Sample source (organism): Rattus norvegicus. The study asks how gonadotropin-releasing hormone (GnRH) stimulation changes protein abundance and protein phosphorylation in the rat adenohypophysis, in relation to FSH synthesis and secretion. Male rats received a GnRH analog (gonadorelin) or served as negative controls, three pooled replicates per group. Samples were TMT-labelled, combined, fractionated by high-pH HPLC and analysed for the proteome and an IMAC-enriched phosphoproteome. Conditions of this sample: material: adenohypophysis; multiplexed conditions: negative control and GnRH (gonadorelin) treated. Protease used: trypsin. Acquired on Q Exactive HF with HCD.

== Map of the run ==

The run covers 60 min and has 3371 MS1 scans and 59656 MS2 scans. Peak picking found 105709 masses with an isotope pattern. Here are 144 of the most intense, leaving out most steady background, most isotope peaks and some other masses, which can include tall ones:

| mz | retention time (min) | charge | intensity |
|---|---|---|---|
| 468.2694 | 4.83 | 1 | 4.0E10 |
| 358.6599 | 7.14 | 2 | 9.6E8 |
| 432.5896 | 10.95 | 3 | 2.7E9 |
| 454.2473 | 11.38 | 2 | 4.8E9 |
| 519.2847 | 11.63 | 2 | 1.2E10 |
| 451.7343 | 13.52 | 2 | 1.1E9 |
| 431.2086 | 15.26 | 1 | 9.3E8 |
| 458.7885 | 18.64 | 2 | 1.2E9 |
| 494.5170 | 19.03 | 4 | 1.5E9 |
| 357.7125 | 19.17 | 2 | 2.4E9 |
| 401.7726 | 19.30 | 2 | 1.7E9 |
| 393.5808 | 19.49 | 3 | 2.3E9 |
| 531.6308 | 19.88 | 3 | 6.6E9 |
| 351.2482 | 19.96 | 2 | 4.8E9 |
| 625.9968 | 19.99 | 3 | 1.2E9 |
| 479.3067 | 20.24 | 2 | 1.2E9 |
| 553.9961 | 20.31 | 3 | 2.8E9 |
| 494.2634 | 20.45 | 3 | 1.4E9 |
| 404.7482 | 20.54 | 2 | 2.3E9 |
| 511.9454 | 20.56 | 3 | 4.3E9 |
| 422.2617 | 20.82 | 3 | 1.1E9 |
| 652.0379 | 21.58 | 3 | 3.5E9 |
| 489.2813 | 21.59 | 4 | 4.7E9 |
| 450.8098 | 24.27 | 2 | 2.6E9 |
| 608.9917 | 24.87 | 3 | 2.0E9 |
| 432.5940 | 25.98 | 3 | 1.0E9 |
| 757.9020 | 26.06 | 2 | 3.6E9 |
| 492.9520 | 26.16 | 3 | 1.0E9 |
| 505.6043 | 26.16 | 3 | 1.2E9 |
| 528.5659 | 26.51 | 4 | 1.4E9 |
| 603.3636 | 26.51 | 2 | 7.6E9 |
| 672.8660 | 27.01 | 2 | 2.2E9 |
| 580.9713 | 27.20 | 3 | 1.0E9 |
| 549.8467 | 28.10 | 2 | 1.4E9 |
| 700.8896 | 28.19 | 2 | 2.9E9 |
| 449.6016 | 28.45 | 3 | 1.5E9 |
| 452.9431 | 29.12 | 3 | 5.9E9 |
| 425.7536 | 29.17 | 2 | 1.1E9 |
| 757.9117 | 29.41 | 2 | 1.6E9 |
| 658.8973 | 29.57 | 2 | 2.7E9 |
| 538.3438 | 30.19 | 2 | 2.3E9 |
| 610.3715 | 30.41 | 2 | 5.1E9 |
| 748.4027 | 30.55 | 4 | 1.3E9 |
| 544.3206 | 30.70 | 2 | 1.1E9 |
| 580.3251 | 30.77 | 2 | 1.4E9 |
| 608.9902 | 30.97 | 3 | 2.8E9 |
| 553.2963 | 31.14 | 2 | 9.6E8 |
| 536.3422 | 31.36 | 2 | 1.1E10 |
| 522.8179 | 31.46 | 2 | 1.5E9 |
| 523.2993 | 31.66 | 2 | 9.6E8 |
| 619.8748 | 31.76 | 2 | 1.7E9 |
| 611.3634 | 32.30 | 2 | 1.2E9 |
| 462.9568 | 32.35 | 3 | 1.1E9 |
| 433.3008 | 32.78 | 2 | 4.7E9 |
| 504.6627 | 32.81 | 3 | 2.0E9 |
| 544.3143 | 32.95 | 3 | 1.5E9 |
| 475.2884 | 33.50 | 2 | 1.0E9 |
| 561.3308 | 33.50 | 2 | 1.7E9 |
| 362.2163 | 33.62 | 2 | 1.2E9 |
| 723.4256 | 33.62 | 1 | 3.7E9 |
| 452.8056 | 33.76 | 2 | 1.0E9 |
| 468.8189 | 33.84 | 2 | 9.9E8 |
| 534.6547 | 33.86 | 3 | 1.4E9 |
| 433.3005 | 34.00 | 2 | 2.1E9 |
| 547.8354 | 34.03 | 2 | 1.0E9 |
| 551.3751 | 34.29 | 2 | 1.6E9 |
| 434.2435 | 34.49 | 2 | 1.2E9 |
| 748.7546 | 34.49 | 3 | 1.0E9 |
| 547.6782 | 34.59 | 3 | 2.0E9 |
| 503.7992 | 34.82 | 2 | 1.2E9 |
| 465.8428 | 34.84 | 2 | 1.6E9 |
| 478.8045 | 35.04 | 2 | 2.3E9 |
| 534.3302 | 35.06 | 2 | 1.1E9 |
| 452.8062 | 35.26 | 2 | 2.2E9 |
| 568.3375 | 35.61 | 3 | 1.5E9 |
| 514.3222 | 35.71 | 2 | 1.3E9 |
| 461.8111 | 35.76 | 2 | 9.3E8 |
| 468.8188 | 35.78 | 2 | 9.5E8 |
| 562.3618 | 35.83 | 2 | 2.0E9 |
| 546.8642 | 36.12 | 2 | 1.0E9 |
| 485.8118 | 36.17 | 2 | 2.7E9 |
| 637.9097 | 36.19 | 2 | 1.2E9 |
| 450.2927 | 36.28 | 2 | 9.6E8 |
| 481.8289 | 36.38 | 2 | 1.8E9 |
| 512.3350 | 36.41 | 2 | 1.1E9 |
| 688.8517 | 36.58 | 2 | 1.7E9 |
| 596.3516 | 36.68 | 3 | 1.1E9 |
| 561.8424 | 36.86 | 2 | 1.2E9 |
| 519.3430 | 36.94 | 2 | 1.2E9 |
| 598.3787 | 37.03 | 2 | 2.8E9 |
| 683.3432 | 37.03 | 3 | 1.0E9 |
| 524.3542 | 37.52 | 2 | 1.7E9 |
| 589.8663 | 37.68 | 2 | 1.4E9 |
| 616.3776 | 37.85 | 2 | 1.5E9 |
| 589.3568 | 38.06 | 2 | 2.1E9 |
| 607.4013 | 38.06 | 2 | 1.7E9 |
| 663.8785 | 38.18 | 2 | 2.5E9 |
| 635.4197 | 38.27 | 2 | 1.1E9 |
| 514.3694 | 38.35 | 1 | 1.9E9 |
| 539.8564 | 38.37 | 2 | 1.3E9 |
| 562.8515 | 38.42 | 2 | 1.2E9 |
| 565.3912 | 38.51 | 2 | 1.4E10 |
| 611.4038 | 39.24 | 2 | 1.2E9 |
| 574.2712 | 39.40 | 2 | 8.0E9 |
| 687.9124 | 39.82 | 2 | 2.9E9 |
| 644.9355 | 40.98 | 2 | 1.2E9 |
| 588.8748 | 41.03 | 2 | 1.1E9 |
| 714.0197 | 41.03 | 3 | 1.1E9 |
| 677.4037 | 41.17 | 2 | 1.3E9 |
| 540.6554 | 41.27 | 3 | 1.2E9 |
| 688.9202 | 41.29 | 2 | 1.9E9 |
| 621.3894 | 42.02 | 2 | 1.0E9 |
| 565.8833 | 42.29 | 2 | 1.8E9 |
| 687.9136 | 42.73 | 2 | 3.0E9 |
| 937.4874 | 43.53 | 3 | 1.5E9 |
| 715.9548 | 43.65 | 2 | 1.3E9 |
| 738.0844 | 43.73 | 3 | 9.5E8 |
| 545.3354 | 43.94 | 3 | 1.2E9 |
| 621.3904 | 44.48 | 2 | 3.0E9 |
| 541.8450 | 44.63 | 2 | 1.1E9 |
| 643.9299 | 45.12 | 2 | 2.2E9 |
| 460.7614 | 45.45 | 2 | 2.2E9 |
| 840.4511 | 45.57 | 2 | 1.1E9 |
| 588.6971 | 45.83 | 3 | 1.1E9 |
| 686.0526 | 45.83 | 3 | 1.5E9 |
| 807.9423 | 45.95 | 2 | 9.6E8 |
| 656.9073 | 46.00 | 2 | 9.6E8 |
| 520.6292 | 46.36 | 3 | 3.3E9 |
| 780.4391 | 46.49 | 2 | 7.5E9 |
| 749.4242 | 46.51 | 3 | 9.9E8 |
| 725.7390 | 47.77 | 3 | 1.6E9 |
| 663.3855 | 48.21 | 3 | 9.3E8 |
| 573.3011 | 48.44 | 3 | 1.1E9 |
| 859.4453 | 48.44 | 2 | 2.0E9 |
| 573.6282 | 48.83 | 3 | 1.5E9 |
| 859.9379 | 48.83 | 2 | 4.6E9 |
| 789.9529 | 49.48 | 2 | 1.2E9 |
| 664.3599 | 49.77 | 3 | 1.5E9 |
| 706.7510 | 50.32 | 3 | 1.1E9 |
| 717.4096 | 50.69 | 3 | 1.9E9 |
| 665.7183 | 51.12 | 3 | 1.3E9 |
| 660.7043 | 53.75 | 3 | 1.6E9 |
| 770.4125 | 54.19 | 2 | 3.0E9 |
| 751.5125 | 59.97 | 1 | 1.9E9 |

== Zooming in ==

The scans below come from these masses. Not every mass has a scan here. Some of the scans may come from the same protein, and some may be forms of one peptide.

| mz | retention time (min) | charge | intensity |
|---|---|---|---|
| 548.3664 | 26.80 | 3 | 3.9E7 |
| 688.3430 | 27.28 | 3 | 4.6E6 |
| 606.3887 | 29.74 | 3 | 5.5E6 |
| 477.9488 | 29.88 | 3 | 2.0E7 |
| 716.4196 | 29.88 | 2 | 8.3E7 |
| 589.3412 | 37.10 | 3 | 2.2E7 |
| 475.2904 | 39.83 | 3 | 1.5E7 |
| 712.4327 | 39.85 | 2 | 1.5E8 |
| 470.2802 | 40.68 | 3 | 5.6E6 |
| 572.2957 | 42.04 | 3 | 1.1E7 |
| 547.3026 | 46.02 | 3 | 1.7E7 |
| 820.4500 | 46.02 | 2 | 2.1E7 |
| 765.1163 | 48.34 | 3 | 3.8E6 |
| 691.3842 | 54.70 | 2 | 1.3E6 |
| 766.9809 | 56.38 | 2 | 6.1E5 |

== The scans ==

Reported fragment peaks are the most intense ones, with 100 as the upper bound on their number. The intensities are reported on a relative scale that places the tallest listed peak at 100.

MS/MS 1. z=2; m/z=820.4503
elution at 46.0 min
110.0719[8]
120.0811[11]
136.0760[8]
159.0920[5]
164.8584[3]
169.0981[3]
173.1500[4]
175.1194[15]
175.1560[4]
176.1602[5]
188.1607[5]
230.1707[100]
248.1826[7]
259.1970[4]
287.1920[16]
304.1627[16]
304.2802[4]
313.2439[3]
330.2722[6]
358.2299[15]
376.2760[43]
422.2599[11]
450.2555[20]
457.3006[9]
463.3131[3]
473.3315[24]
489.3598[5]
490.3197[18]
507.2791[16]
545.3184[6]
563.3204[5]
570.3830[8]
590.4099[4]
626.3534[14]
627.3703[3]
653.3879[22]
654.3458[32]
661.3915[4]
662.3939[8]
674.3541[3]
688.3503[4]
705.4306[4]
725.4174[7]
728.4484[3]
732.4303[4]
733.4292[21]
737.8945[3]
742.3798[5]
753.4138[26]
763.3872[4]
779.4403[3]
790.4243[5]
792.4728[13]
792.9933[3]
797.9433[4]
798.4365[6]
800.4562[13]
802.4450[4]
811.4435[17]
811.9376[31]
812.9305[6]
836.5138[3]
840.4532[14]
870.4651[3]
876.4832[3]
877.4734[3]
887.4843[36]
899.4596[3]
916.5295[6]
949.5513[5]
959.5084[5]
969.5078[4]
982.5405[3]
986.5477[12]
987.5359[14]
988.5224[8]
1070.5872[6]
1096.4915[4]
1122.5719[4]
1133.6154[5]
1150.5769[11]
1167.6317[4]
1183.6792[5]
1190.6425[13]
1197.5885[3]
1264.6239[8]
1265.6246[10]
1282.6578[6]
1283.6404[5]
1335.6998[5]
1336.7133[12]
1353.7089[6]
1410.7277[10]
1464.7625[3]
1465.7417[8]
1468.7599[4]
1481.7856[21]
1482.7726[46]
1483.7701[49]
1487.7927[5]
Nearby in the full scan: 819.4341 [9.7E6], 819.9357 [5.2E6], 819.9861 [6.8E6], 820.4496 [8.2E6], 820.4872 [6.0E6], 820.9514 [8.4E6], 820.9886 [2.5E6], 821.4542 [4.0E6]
Top hit: [+229.1629]-GYGFVSFYNK[+229.1629] 99%
Interpreted peaks:
- immonium F, 120.0811
- immonium Y, 136.0760
- intact tag, 230.1707
- a1+, 259.1970
- b1+, 287.1920
- y1+, 376.2760
- a2+, 422.2599
- b2+, 450.2555
- y2+, 490.3197
- b3+, 507.2791
- a4+, 626.3534
- y3+, 653.3879
- b4+, 654.3458
- a5+, 725.4174
- b5+, 753.4138
- y4+, 800.4562
- parent-H2O++, 811.4435
- parent-NH3++, 811.9376
- b6+, 840.4532
- y5-NH3+, 870.4651
- y5+, 887.4843
- b7-H2O+, 969.5078
- y6+, 986.5477
- y7+, 1133.6154
- b8+, 1150.5769
- y8+, 1190.6425
- b9+, 1264.6239
- b9+ isotope, 1265.6246
- y9-H2O+, 1335.6998
- y9+, 1353.7089

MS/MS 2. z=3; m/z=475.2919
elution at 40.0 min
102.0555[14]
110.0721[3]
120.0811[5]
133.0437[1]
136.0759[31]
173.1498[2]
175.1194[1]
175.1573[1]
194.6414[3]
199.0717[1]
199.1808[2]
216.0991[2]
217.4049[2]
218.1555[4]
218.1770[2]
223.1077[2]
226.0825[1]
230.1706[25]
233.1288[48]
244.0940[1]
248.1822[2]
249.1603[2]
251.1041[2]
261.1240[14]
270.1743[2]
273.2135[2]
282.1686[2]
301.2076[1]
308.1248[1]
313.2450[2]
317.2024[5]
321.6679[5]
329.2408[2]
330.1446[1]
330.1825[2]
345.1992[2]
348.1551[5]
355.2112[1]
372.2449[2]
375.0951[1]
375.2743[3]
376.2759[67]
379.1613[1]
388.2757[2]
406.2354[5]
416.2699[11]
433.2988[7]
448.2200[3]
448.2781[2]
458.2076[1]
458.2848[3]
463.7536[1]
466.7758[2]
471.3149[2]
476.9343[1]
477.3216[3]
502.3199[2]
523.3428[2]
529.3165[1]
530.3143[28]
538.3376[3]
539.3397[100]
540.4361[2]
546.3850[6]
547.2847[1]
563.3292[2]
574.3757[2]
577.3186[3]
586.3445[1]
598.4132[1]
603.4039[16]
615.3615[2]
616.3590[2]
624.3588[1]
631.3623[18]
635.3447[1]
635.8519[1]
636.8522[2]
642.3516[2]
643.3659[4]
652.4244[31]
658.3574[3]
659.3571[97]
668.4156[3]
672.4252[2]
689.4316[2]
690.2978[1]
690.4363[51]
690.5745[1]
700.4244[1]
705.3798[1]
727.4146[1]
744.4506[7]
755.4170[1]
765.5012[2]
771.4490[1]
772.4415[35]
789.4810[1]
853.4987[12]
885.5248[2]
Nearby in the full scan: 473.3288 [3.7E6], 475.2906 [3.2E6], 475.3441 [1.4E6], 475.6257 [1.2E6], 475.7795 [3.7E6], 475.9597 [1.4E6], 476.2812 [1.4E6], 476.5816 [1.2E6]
Top hit: [+229.1629]-SVNELIYK[+229.1629] 99%
Interpreted peaks:
- immonium E, 102.0555
- immonium Y, 136.0759
- internal-NE-CO, 216.0991
- internal-NE-H2O, 226.0825
- intact tag, 230.1706
- internal-NE, 244.0940
- y2++, 270.1743
- b1+, 317.2024
- y1+, 376.2759
- a2+, 388.2757
- b2+, 416.2699
- a3+, 502.3199
- b3+, 530.3143
- y2+, 539.3397
- a4+, 631.3623
- y3+, 652.4244
- b4+, 659.3571
- a5+, 744.4506
- b5-NH3+, 755.4170
- y4+, 765.5012
- b5+, 772.4415
- b6+, 885.5248

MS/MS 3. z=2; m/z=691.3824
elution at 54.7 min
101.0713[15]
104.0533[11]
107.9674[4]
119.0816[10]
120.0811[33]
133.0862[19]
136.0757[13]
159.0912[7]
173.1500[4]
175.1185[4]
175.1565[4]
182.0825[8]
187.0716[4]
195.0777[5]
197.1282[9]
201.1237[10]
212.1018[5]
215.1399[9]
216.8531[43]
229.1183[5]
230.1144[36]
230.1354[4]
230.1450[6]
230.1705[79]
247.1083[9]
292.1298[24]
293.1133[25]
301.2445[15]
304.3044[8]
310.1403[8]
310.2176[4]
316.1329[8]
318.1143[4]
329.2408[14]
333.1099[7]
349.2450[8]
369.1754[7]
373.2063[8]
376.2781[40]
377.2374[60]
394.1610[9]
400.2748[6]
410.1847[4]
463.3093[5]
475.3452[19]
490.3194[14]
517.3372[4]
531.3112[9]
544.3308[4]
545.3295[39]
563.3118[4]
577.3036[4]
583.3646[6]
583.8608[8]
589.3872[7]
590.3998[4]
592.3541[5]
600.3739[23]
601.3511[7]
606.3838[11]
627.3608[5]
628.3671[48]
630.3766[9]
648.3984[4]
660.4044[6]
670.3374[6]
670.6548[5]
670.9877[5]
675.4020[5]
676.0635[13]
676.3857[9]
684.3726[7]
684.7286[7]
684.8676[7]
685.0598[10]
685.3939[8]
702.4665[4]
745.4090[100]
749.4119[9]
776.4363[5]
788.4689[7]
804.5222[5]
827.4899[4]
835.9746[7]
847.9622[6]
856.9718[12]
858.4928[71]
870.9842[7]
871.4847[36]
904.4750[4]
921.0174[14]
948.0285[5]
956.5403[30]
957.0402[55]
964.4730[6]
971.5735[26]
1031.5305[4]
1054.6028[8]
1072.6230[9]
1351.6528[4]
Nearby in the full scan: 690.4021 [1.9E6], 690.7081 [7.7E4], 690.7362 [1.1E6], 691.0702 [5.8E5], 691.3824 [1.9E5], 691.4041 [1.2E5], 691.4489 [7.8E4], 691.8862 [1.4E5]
Top hit: [+229.1629]-FPGVDLLTQY 99%
Interpreted peaks:
- immonium Q, 101.0713
- immonium F, 120.0811
- immonium Y, 136.0757
- y1+, 182.0825
- intact tag, 230.1705
- y2-H2O+, 292.1298
- y2-NH3+, 293.1133
- y2+, 310.1403
- a1+, 349.2450
- internal-PGVD, 369.1754
- b1+, 377.2374
- y3-NH3+, 394.1610
- b3+, 531.3112
- b4+, 630.3766
- b5+, 745.4090
- b6+, 858.4928
- b7+, 971.5735
- b8-H2O+, 1054.6028
- b8+, 1072.6230

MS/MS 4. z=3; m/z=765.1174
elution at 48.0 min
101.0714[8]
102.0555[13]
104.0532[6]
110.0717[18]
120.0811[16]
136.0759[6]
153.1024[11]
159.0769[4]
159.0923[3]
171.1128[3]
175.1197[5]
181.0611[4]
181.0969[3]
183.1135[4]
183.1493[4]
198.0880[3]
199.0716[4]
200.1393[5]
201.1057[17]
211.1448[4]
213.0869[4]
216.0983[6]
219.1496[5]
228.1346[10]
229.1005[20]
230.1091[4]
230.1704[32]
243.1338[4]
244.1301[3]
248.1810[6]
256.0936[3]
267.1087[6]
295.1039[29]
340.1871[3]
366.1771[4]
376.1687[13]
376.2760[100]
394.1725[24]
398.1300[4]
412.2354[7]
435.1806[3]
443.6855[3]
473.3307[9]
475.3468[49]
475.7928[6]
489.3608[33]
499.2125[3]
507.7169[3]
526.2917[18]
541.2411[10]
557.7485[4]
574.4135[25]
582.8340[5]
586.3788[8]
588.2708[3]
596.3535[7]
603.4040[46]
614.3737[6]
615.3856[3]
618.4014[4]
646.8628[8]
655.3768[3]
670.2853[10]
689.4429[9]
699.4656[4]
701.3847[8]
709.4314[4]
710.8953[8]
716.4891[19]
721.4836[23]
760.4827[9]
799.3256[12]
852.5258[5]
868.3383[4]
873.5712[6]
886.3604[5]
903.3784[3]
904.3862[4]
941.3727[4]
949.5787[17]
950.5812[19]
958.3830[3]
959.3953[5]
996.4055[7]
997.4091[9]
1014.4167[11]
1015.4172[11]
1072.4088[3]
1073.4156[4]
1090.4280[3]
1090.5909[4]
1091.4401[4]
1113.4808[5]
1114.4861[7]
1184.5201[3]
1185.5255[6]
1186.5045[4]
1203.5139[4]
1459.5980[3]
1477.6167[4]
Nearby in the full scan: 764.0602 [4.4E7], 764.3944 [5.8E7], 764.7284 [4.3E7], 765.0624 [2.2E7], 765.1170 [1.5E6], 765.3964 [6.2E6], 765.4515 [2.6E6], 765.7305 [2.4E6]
Top hit: [+229.1629]-TQIHNIDIQQLAAELK[+229.1629] 99%
Interpreted peaks:
- immonium Q, 101.0714
- immonium E, 102.0555
- immonium H, 110.0717
- intact tag, 230.1704
- y1+, 376.2760
- b5++, 412.2354
- y2+, 489.3608
- b7++, 526.2917
- b8++, 582.8340
- y3+, 618.4014
- b9++, 646.8628
- y4+, 689.4429
- b4+, 709.4314
- b10++, 710.8953
- y5+, 760.4827
- y6+, 873.5712

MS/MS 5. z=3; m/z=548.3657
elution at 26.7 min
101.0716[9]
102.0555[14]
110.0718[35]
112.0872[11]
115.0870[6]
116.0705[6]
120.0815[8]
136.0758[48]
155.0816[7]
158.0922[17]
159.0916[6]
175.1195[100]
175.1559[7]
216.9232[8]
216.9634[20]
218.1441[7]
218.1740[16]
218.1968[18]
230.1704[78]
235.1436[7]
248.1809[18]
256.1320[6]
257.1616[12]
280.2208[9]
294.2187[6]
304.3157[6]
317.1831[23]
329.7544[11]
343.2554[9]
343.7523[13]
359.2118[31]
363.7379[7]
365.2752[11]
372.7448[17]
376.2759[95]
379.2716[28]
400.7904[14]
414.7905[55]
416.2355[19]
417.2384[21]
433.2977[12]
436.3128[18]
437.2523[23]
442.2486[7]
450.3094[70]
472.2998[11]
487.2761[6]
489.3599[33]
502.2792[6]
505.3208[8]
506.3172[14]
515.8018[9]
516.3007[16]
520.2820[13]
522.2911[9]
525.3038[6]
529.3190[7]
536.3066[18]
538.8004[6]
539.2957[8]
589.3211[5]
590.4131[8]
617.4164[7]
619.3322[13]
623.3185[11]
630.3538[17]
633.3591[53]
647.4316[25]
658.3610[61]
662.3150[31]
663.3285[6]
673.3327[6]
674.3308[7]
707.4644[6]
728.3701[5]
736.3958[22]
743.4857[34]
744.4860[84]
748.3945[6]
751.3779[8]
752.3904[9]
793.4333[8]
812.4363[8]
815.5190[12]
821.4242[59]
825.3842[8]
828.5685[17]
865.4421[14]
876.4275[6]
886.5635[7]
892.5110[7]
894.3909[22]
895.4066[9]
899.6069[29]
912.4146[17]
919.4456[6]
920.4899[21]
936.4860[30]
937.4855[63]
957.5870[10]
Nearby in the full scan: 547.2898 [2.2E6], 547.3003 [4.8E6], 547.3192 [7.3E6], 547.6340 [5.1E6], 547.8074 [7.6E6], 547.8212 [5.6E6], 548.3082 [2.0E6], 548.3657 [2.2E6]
Top hit: [+229.1629]-K[+229.1629]VAAAPGTLK[+229.1629] 99%
Interpreted peaks:
- intact tag, 230.1704
- internal-PGT, 256.1320
- b1++, 294.2187
- b2++, 343.7523
- y5-H2O++, 363.7379
- y5++, 372.7448
- y1+, 376.2759
- b3++, 379.2716
- b4++, 414.7905
- b5++, 450.3094
- y2+, 489.3599
- y3+, 590.4131
- y4+, 647.4316
- y5+, 744.4860
- y6+, 815.5190
- b4+, 828.5685
- y7+, 886.5635
- b5+, 899.6069
- y8+, 957.5870
Probable co-eluting peptide: [+229.1629]-EIGEYVR (2+, m/z 547.81): y1+ 175.1195, y3+ 437.2523, b2+ 472.2998, b3+ 529.3190, y5+ 623.3185, b4+ 658.3610, y6+ 736.3958, b5+ 821.4242, b6+ 920.4899

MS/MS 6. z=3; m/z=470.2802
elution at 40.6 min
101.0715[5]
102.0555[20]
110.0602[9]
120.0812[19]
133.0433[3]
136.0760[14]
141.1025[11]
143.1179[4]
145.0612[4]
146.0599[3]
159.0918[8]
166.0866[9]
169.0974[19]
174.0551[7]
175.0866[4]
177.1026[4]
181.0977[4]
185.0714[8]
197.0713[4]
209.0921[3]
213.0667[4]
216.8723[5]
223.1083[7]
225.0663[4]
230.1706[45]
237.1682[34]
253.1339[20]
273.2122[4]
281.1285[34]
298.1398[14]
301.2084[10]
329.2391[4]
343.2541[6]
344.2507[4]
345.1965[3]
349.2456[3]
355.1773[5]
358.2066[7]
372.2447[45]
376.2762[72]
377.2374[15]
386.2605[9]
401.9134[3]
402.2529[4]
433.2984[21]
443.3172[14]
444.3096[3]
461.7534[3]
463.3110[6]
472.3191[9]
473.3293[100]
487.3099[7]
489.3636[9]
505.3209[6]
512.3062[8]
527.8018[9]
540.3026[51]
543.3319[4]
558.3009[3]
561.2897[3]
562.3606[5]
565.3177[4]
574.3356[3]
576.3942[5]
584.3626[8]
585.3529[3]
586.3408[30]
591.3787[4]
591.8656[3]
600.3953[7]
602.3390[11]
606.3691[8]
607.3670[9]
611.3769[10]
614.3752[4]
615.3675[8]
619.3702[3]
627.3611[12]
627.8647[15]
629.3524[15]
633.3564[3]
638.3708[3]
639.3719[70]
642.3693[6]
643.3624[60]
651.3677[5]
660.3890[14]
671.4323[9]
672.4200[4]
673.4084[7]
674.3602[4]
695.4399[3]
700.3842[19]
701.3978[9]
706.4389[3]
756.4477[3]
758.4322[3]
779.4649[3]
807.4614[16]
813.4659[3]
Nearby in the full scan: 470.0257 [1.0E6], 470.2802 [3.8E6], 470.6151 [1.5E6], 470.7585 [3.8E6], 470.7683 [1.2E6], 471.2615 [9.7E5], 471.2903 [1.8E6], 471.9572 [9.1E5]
Top hit: [+229.1629]-FYVPAEPK[+229.1629] 99%
Interpreted peaks:
- immonium E, 102.0555
- immonium F, 120.0812
- immonium Y, 136.0760
- intact tag, 230.1706
- y2++, 237.1682
- internal-PAE, 298.1398
- a1+, 349.2456
- y1+, 376.2762
- b1+, 377.2374
- y2+, 473.3293
- a2+, 512.3062
- b2+, 540.3026
- y3-H2O+, 584.3626
- a3+, 611.3769
- b3+, 639.3719
- y4+, 673.4084
- a5+, 779.4649
- b5+, 807.4614

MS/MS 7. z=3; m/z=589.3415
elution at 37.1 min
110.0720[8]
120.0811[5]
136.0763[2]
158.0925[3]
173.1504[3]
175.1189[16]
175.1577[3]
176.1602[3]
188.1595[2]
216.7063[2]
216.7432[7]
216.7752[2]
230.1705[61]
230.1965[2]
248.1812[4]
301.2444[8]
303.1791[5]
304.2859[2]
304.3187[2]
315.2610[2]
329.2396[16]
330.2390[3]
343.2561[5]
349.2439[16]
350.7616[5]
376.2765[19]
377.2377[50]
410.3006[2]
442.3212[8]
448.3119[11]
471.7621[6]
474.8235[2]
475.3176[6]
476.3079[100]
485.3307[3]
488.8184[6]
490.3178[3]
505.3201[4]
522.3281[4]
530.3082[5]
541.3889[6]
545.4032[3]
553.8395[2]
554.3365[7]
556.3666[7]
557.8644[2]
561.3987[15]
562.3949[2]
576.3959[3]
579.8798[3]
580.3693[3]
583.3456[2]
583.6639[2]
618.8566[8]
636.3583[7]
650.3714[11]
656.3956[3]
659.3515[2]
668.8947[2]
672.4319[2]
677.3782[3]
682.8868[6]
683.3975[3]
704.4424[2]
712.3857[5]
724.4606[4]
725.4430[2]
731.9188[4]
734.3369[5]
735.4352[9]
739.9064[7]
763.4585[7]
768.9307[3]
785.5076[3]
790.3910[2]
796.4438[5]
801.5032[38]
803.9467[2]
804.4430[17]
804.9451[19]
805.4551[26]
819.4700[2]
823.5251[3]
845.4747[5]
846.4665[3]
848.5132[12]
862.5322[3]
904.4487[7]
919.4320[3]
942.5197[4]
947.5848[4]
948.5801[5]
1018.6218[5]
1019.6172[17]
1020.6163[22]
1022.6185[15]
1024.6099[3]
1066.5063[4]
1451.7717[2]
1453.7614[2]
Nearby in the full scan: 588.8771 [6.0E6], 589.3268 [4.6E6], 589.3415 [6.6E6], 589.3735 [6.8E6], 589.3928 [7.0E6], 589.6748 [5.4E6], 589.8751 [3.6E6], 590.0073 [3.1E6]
Top hit: [+229.1629]-IK[+229.1629]FEMEQNLR 90%
Interpreted peaks:
- immonium F, 120.0811
- y1-NH3+, 158.0925
- y1+, 175.1189
- intact tag, 230.1705
- a1+, 315.2610
- b1+, 343.2561
- b2++, 350.7616
- b4++, 488.8184
- y4+, 530.3082
- b5++, 554.3365
- parent-H2O+++, 583.3456
- parent-NH3+++, 583.6639
- b6++, 618.8566
- y5+, 659.3515
- b7++, 682.8868
- y9++, 712.3857
- b8++, 739.9064
- y6+, 790.3910
- b9++, 796.4438
- y7+, 919.4320
- y8+, 1066.5063

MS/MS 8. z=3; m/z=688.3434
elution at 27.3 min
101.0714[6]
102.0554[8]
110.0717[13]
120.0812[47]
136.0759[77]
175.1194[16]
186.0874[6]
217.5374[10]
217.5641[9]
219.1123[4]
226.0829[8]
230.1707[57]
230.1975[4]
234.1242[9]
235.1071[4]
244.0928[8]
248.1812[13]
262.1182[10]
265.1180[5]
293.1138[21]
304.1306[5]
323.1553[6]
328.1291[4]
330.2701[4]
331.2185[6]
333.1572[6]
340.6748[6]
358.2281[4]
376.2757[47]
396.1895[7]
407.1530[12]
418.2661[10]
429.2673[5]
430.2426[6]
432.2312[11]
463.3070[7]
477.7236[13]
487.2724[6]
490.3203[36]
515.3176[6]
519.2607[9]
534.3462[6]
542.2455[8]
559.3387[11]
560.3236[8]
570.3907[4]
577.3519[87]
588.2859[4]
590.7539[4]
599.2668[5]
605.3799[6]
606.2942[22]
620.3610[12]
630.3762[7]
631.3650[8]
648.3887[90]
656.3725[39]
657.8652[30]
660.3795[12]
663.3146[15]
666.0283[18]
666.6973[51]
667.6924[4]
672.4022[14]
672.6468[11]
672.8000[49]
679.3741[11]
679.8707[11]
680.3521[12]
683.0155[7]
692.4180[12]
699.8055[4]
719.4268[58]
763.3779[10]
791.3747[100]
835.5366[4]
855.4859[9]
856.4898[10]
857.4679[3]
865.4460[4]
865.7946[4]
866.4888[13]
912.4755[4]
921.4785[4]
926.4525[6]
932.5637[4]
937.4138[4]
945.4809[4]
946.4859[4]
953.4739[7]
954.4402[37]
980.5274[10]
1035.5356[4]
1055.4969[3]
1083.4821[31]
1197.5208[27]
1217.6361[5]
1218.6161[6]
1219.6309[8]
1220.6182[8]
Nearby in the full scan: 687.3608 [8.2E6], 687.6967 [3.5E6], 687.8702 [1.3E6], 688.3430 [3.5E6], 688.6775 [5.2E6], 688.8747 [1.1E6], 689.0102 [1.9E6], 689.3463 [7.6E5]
Top hit: [+229.1629]-SDSSGQYENFAASNK[+229.1629] 99%
Interpreted peaks:
- immonium Q, 101.0714
- immonium E, 102.0554
- immonium F, 120.0812
- immonium Y, 136.0759
- internal-GQ, 186.0874
- internal-FA, 219.1123
- internal-EN-H2O, 226.0829
- intact tag, 230.1707
- internal-NF-CO, 234.1242
- internal-EN, 244.0928
- internal-NF, 262.1182
- internal-YE-CO, 265.1180
- internal-YE, 293.1138
- internal-NFA, 333.1572
- y1+, 376.2757
- b2+, 432.2312
- y2+, 490.3203
- b3+, 519.2607
- y3-H2O+, 559.3387
- y3-NH3+, 560.3236
- y3+, 577.3519
- b4-H2O+, 588.2859
- b4+, 606.2942
- y4-H2O+, 630.3762
- y4-NH3+, 631.3650
- y4+, 648.3887
- b5+, 663.3146
- y5+, 719.4268
- a6+, 763.3779
- b6+, 791.3747
- y6+, 866.4888
- b7-NH3+, 937.4138
- b7+, 954.4402
- y7+, 980.5274
- b8+, 1083.4821
- b9+, 1197.5208

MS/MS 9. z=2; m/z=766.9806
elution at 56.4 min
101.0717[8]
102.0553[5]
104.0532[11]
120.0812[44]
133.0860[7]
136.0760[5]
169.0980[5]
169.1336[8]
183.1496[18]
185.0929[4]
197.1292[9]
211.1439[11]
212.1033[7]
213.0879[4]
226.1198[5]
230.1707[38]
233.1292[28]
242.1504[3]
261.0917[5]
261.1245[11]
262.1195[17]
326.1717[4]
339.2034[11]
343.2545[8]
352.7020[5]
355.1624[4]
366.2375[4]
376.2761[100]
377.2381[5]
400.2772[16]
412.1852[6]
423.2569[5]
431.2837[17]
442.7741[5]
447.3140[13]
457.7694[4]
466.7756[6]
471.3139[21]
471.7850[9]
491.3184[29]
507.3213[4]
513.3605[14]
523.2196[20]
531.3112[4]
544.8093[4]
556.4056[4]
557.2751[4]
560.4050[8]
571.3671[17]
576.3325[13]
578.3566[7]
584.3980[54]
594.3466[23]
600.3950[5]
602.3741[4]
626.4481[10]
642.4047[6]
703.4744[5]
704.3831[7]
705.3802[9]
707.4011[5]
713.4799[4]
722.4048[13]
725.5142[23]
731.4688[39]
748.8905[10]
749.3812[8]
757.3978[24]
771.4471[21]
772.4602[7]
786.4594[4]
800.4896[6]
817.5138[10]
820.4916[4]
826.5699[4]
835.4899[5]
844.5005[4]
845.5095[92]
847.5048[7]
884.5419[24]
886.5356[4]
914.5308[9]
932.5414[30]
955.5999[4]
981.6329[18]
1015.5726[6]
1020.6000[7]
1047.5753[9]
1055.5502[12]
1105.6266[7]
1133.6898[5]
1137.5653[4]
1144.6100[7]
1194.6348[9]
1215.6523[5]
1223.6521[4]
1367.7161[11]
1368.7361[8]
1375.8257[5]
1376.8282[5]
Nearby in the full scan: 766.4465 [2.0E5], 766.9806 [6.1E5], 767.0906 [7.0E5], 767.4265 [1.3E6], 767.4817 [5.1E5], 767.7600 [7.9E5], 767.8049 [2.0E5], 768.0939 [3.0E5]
Top hit: [+229.1629]-GIISLLEAMK[+229.1629] 99%
Interpreted peaks:
- immonium E, 102.0553
- immonium M, 104.0532
- intact tag, 230.1707
- y1+, 376.2761
- b2+, 400.2772
- y2+, 507.3213
- b3+, 513.3605
- y3+, 578.3566
- b4+, 600.3950
- y4+, 707.4011
- b5+, 713.4799
- y5+, 820.4916
- b6+, 826.5699
- b7+, 955.5999
- y7+, 1020.6000
- y8+, 1133.6898
Probable co-eluting peptide: [+229.1629]-AVLEELMEATPPNLLAK[+229.1629] (3+, m/z 766.45): y2+ 447.3140, b4+ 642.4047, b5+ 771.4471, y7+ 981.6329, b7+ 1015.5726, b9+ 1215.6523

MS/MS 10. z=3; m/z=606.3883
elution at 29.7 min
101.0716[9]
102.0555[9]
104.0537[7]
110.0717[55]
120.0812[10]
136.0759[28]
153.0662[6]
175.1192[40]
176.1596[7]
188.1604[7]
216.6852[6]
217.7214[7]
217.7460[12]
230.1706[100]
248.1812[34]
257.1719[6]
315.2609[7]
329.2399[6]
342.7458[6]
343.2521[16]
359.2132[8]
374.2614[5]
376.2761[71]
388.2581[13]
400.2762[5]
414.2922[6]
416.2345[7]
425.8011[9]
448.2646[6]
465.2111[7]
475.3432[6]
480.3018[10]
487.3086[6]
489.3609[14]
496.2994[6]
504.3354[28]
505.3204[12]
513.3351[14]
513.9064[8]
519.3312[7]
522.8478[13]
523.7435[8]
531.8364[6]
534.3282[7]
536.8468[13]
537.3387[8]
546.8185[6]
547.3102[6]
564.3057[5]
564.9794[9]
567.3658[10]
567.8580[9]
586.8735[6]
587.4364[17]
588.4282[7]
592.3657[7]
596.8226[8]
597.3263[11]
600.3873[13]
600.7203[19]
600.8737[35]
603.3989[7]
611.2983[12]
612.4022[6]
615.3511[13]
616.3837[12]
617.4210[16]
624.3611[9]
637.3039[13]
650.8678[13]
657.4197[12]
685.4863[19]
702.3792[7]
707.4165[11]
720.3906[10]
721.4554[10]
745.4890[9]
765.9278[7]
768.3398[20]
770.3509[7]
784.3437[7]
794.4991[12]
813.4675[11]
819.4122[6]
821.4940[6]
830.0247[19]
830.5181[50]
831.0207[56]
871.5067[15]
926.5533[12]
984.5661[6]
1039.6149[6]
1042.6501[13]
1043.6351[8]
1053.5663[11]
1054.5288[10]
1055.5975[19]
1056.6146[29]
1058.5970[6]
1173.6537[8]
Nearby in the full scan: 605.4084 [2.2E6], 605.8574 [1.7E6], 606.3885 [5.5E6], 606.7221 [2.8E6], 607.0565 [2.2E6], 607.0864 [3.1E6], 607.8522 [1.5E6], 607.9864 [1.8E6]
Top hit: [+229.1629]-STK[+229.1629]PSLQIQK[+229.1629] 99%
Interpreted peaks:
- immonium Q, 101.0716
- intact tag, 230.1706
- y1+, 376.2761
- b3++, 388.2581
- b5++, 480.3018
- y2-NH3+, 487.3086
- y2+, 504.3354
- b6++, 536.8468
- b7-NH3++, 592.3657
- parent-H2O+++, 600.3873
- parent-NH3+++, 600.7203
- b7++, 600.8737
- y3+, 617.4210
- b8++, 657.4197
- b9++, 721.4554
- y4+, 745.4890
- y7+, 1042.6501

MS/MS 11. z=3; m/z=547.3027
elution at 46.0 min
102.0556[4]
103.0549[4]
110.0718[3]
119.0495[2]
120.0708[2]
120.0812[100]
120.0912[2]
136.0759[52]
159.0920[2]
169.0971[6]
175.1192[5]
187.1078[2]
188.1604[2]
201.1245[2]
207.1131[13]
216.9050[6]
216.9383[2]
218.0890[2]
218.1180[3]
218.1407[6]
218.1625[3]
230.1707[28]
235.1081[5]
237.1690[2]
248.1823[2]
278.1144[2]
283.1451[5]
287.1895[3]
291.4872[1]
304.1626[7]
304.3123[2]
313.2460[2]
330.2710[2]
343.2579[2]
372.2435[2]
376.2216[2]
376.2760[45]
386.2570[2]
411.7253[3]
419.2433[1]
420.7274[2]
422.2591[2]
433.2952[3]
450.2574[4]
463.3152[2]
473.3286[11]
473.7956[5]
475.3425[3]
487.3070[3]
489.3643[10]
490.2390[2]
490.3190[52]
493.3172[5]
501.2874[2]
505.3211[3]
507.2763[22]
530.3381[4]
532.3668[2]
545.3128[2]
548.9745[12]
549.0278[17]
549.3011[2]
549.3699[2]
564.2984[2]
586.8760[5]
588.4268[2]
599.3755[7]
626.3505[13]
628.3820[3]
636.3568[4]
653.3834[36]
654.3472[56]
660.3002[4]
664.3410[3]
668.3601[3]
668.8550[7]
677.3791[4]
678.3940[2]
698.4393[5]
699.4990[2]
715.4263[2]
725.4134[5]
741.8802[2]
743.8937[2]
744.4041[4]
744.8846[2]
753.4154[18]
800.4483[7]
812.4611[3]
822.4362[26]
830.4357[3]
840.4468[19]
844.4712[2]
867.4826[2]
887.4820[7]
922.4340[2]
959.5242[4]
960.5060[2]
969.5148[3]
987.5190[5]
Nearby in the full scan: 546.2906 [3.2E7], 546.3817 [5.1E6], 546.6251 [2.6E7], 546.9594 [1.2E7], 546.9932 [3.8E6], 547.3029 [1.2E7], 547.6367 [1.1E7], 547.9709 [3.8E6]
The same neutral mass as scan 1, at another charge and at about the same time. The peaks in common include that scan's b4+, b5+, b6+, y1+, y2+, y3+, y4+ and y5+.
Top hit: [+229.1629]-GYGFVSFYNK[+229.1629] 99%
Interpreted peaks:
- immonium F, 120.0812
- immonium Y, 136.0759
- internal-VS-H2O, 169.0971
- internal-VS, 187.1078
- internal-SF-CO, 207.1131
- intact tag, 230.1707
- internal-SF, 235.1081
- internal-YN, 278.1144
- b1+, 287.1895
- y1+, 376.2760
- a2+, 422.2591
- b2+, 450.2574
- y2+, 490.3190
- b3+, 507.2763
- a4+, 626.3505
- y3-NH3+, 636.3568
- y3+, 653.3834
- b4+, 654.3472
- b5+, 753.4154
- y4+, 800.4483
- b6-H2O+, 822.4362
- b6+, 840.4468
- y5+, 887.4820
- a7+, 959.5242
- b7-H2O+, 969.5148
- b7+, 987.5190

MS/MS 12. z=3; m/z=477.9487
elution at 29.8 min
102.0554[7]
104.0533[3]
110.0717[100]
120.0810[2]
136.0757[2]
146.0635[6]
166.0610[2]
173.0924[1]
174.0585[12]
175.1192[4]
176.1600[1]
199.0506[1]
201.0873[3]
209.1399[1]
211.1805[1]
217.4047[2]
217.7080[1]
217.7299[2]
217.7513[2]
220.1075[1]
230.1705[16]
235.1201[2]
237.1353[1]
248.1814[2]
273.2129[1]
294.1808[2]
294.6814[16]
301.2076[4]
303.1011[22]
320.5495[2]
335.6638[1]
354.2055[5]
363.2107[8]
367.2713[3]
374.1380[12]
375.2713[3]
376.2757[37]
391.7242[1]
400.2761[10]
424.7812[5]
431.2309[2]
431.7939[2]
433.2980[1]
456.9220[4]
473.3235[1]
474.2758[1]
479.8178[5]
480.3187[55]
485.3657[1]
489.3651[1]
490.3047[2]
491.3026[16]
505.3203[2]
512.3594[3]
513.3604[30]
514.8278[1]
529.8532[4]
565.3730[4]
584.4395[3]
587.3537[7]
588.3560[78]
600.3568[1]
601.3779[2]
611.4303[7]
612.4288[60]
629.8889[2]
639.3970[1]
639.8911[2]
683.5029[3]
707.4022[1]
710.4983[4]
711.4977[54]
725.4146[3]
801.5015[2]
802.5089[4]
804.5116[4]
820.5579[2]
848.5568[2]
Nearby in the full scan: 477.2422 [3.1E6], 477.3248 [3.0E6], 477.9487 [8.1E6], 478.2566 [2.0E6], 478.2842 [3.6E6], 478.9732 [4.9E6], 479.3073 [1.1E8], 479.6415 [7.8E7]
Top hit: [+42.0106]-MEAVPEK[+229.1629]K[+229.1629] 99%
Interpreted peaks:
- immonium E, 102.0554
- immonium M, 104.0533
- a1+, 146.0635
- b1+, 174.0585
- intact tag, 230.1705
- b2+, 303.1011
- y2++, 367.2713
- b3+, 374.1380
- y1+, 376.2757
- y3++, 431.7939
- y4++, 480.3187
- y5++, 529.8532
- y6++, 565.3730
- y7++, 629.8889

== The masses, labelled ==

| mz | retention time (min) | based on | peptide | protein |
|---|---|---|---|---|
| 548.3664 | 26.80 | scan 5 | [+229.1629]-K[+229.1629]VAAAPGTLK[+229.1629] | a variant or close relative of Rpl7 |
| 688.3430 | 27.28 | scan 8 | [+229.1629]-SDSSGQYENFAASNK[+229.1629] | Apob |
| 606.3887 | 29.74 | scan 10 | [+229.1629]-STK[+229.1629]PSLQIQK[+229.1629] | Apob |
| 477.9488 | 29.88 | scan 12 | [+42.0106]-MEAVPEK[+229.1629]K[+229.1629] | Rpl7 |
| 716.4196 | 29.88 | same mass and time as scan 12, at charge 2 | [+42.0106]-MEAVPEK[+229.1629]K[+229.1629] | Rpl7 |
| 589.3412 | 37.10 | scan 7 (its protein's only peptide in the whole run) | [+229.1629]-IK[+229.1629]FEMEQNLR | KRT9 of Homo sapiens (or a close relative), a contaminant (rests on one peptide) |
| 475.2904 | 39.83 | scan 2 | [+229.1629]-SVNELIYK[+229.1629] | Rpl7 |
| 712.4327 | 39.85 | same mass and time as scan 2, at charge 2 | [+229.1629]-SVNELIYK[+229.1629] | Rpl7 |
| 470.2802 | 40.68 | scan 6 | [+229.1629]-FYVPAEPK[+229.1629] | Rpl7 |
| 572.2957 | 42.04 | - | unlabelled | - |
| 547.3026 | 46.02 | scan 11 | [+229.1629]-GYGFVSFYNK[+229.1629] | Tial1 |
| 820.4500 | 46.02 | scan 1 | [+229.1629]-GYGFVSFYNK[+229.1629] | Tial1 |
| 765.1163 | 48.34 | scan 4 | [+229.1629]-TQIHNIDIQQLAAELK[+229.1629] | Apob |
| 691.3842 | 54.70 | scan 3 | [+229.1629]-FPGVDLLTQY | Apob |
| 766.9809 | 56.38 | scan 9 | [+229.1629]-GIISLLEAMK[+229.1629] | Apob |

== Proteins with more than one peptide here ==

- Scans 2, 5, 6 and 12: 4 peptides of Large ribosomal subunit protein uL30 (Rpl7, P05426) or of its close relatives.
- Scans 3, 4, 8, 9 and 10: 5 peptides of Apolipoprotein B-100 (Apob, Q7TMA5). These scans cover residues 504-513, 1540-1554, 2054-2063, 2238-2253 and 3724-3733 of its 4743 residues.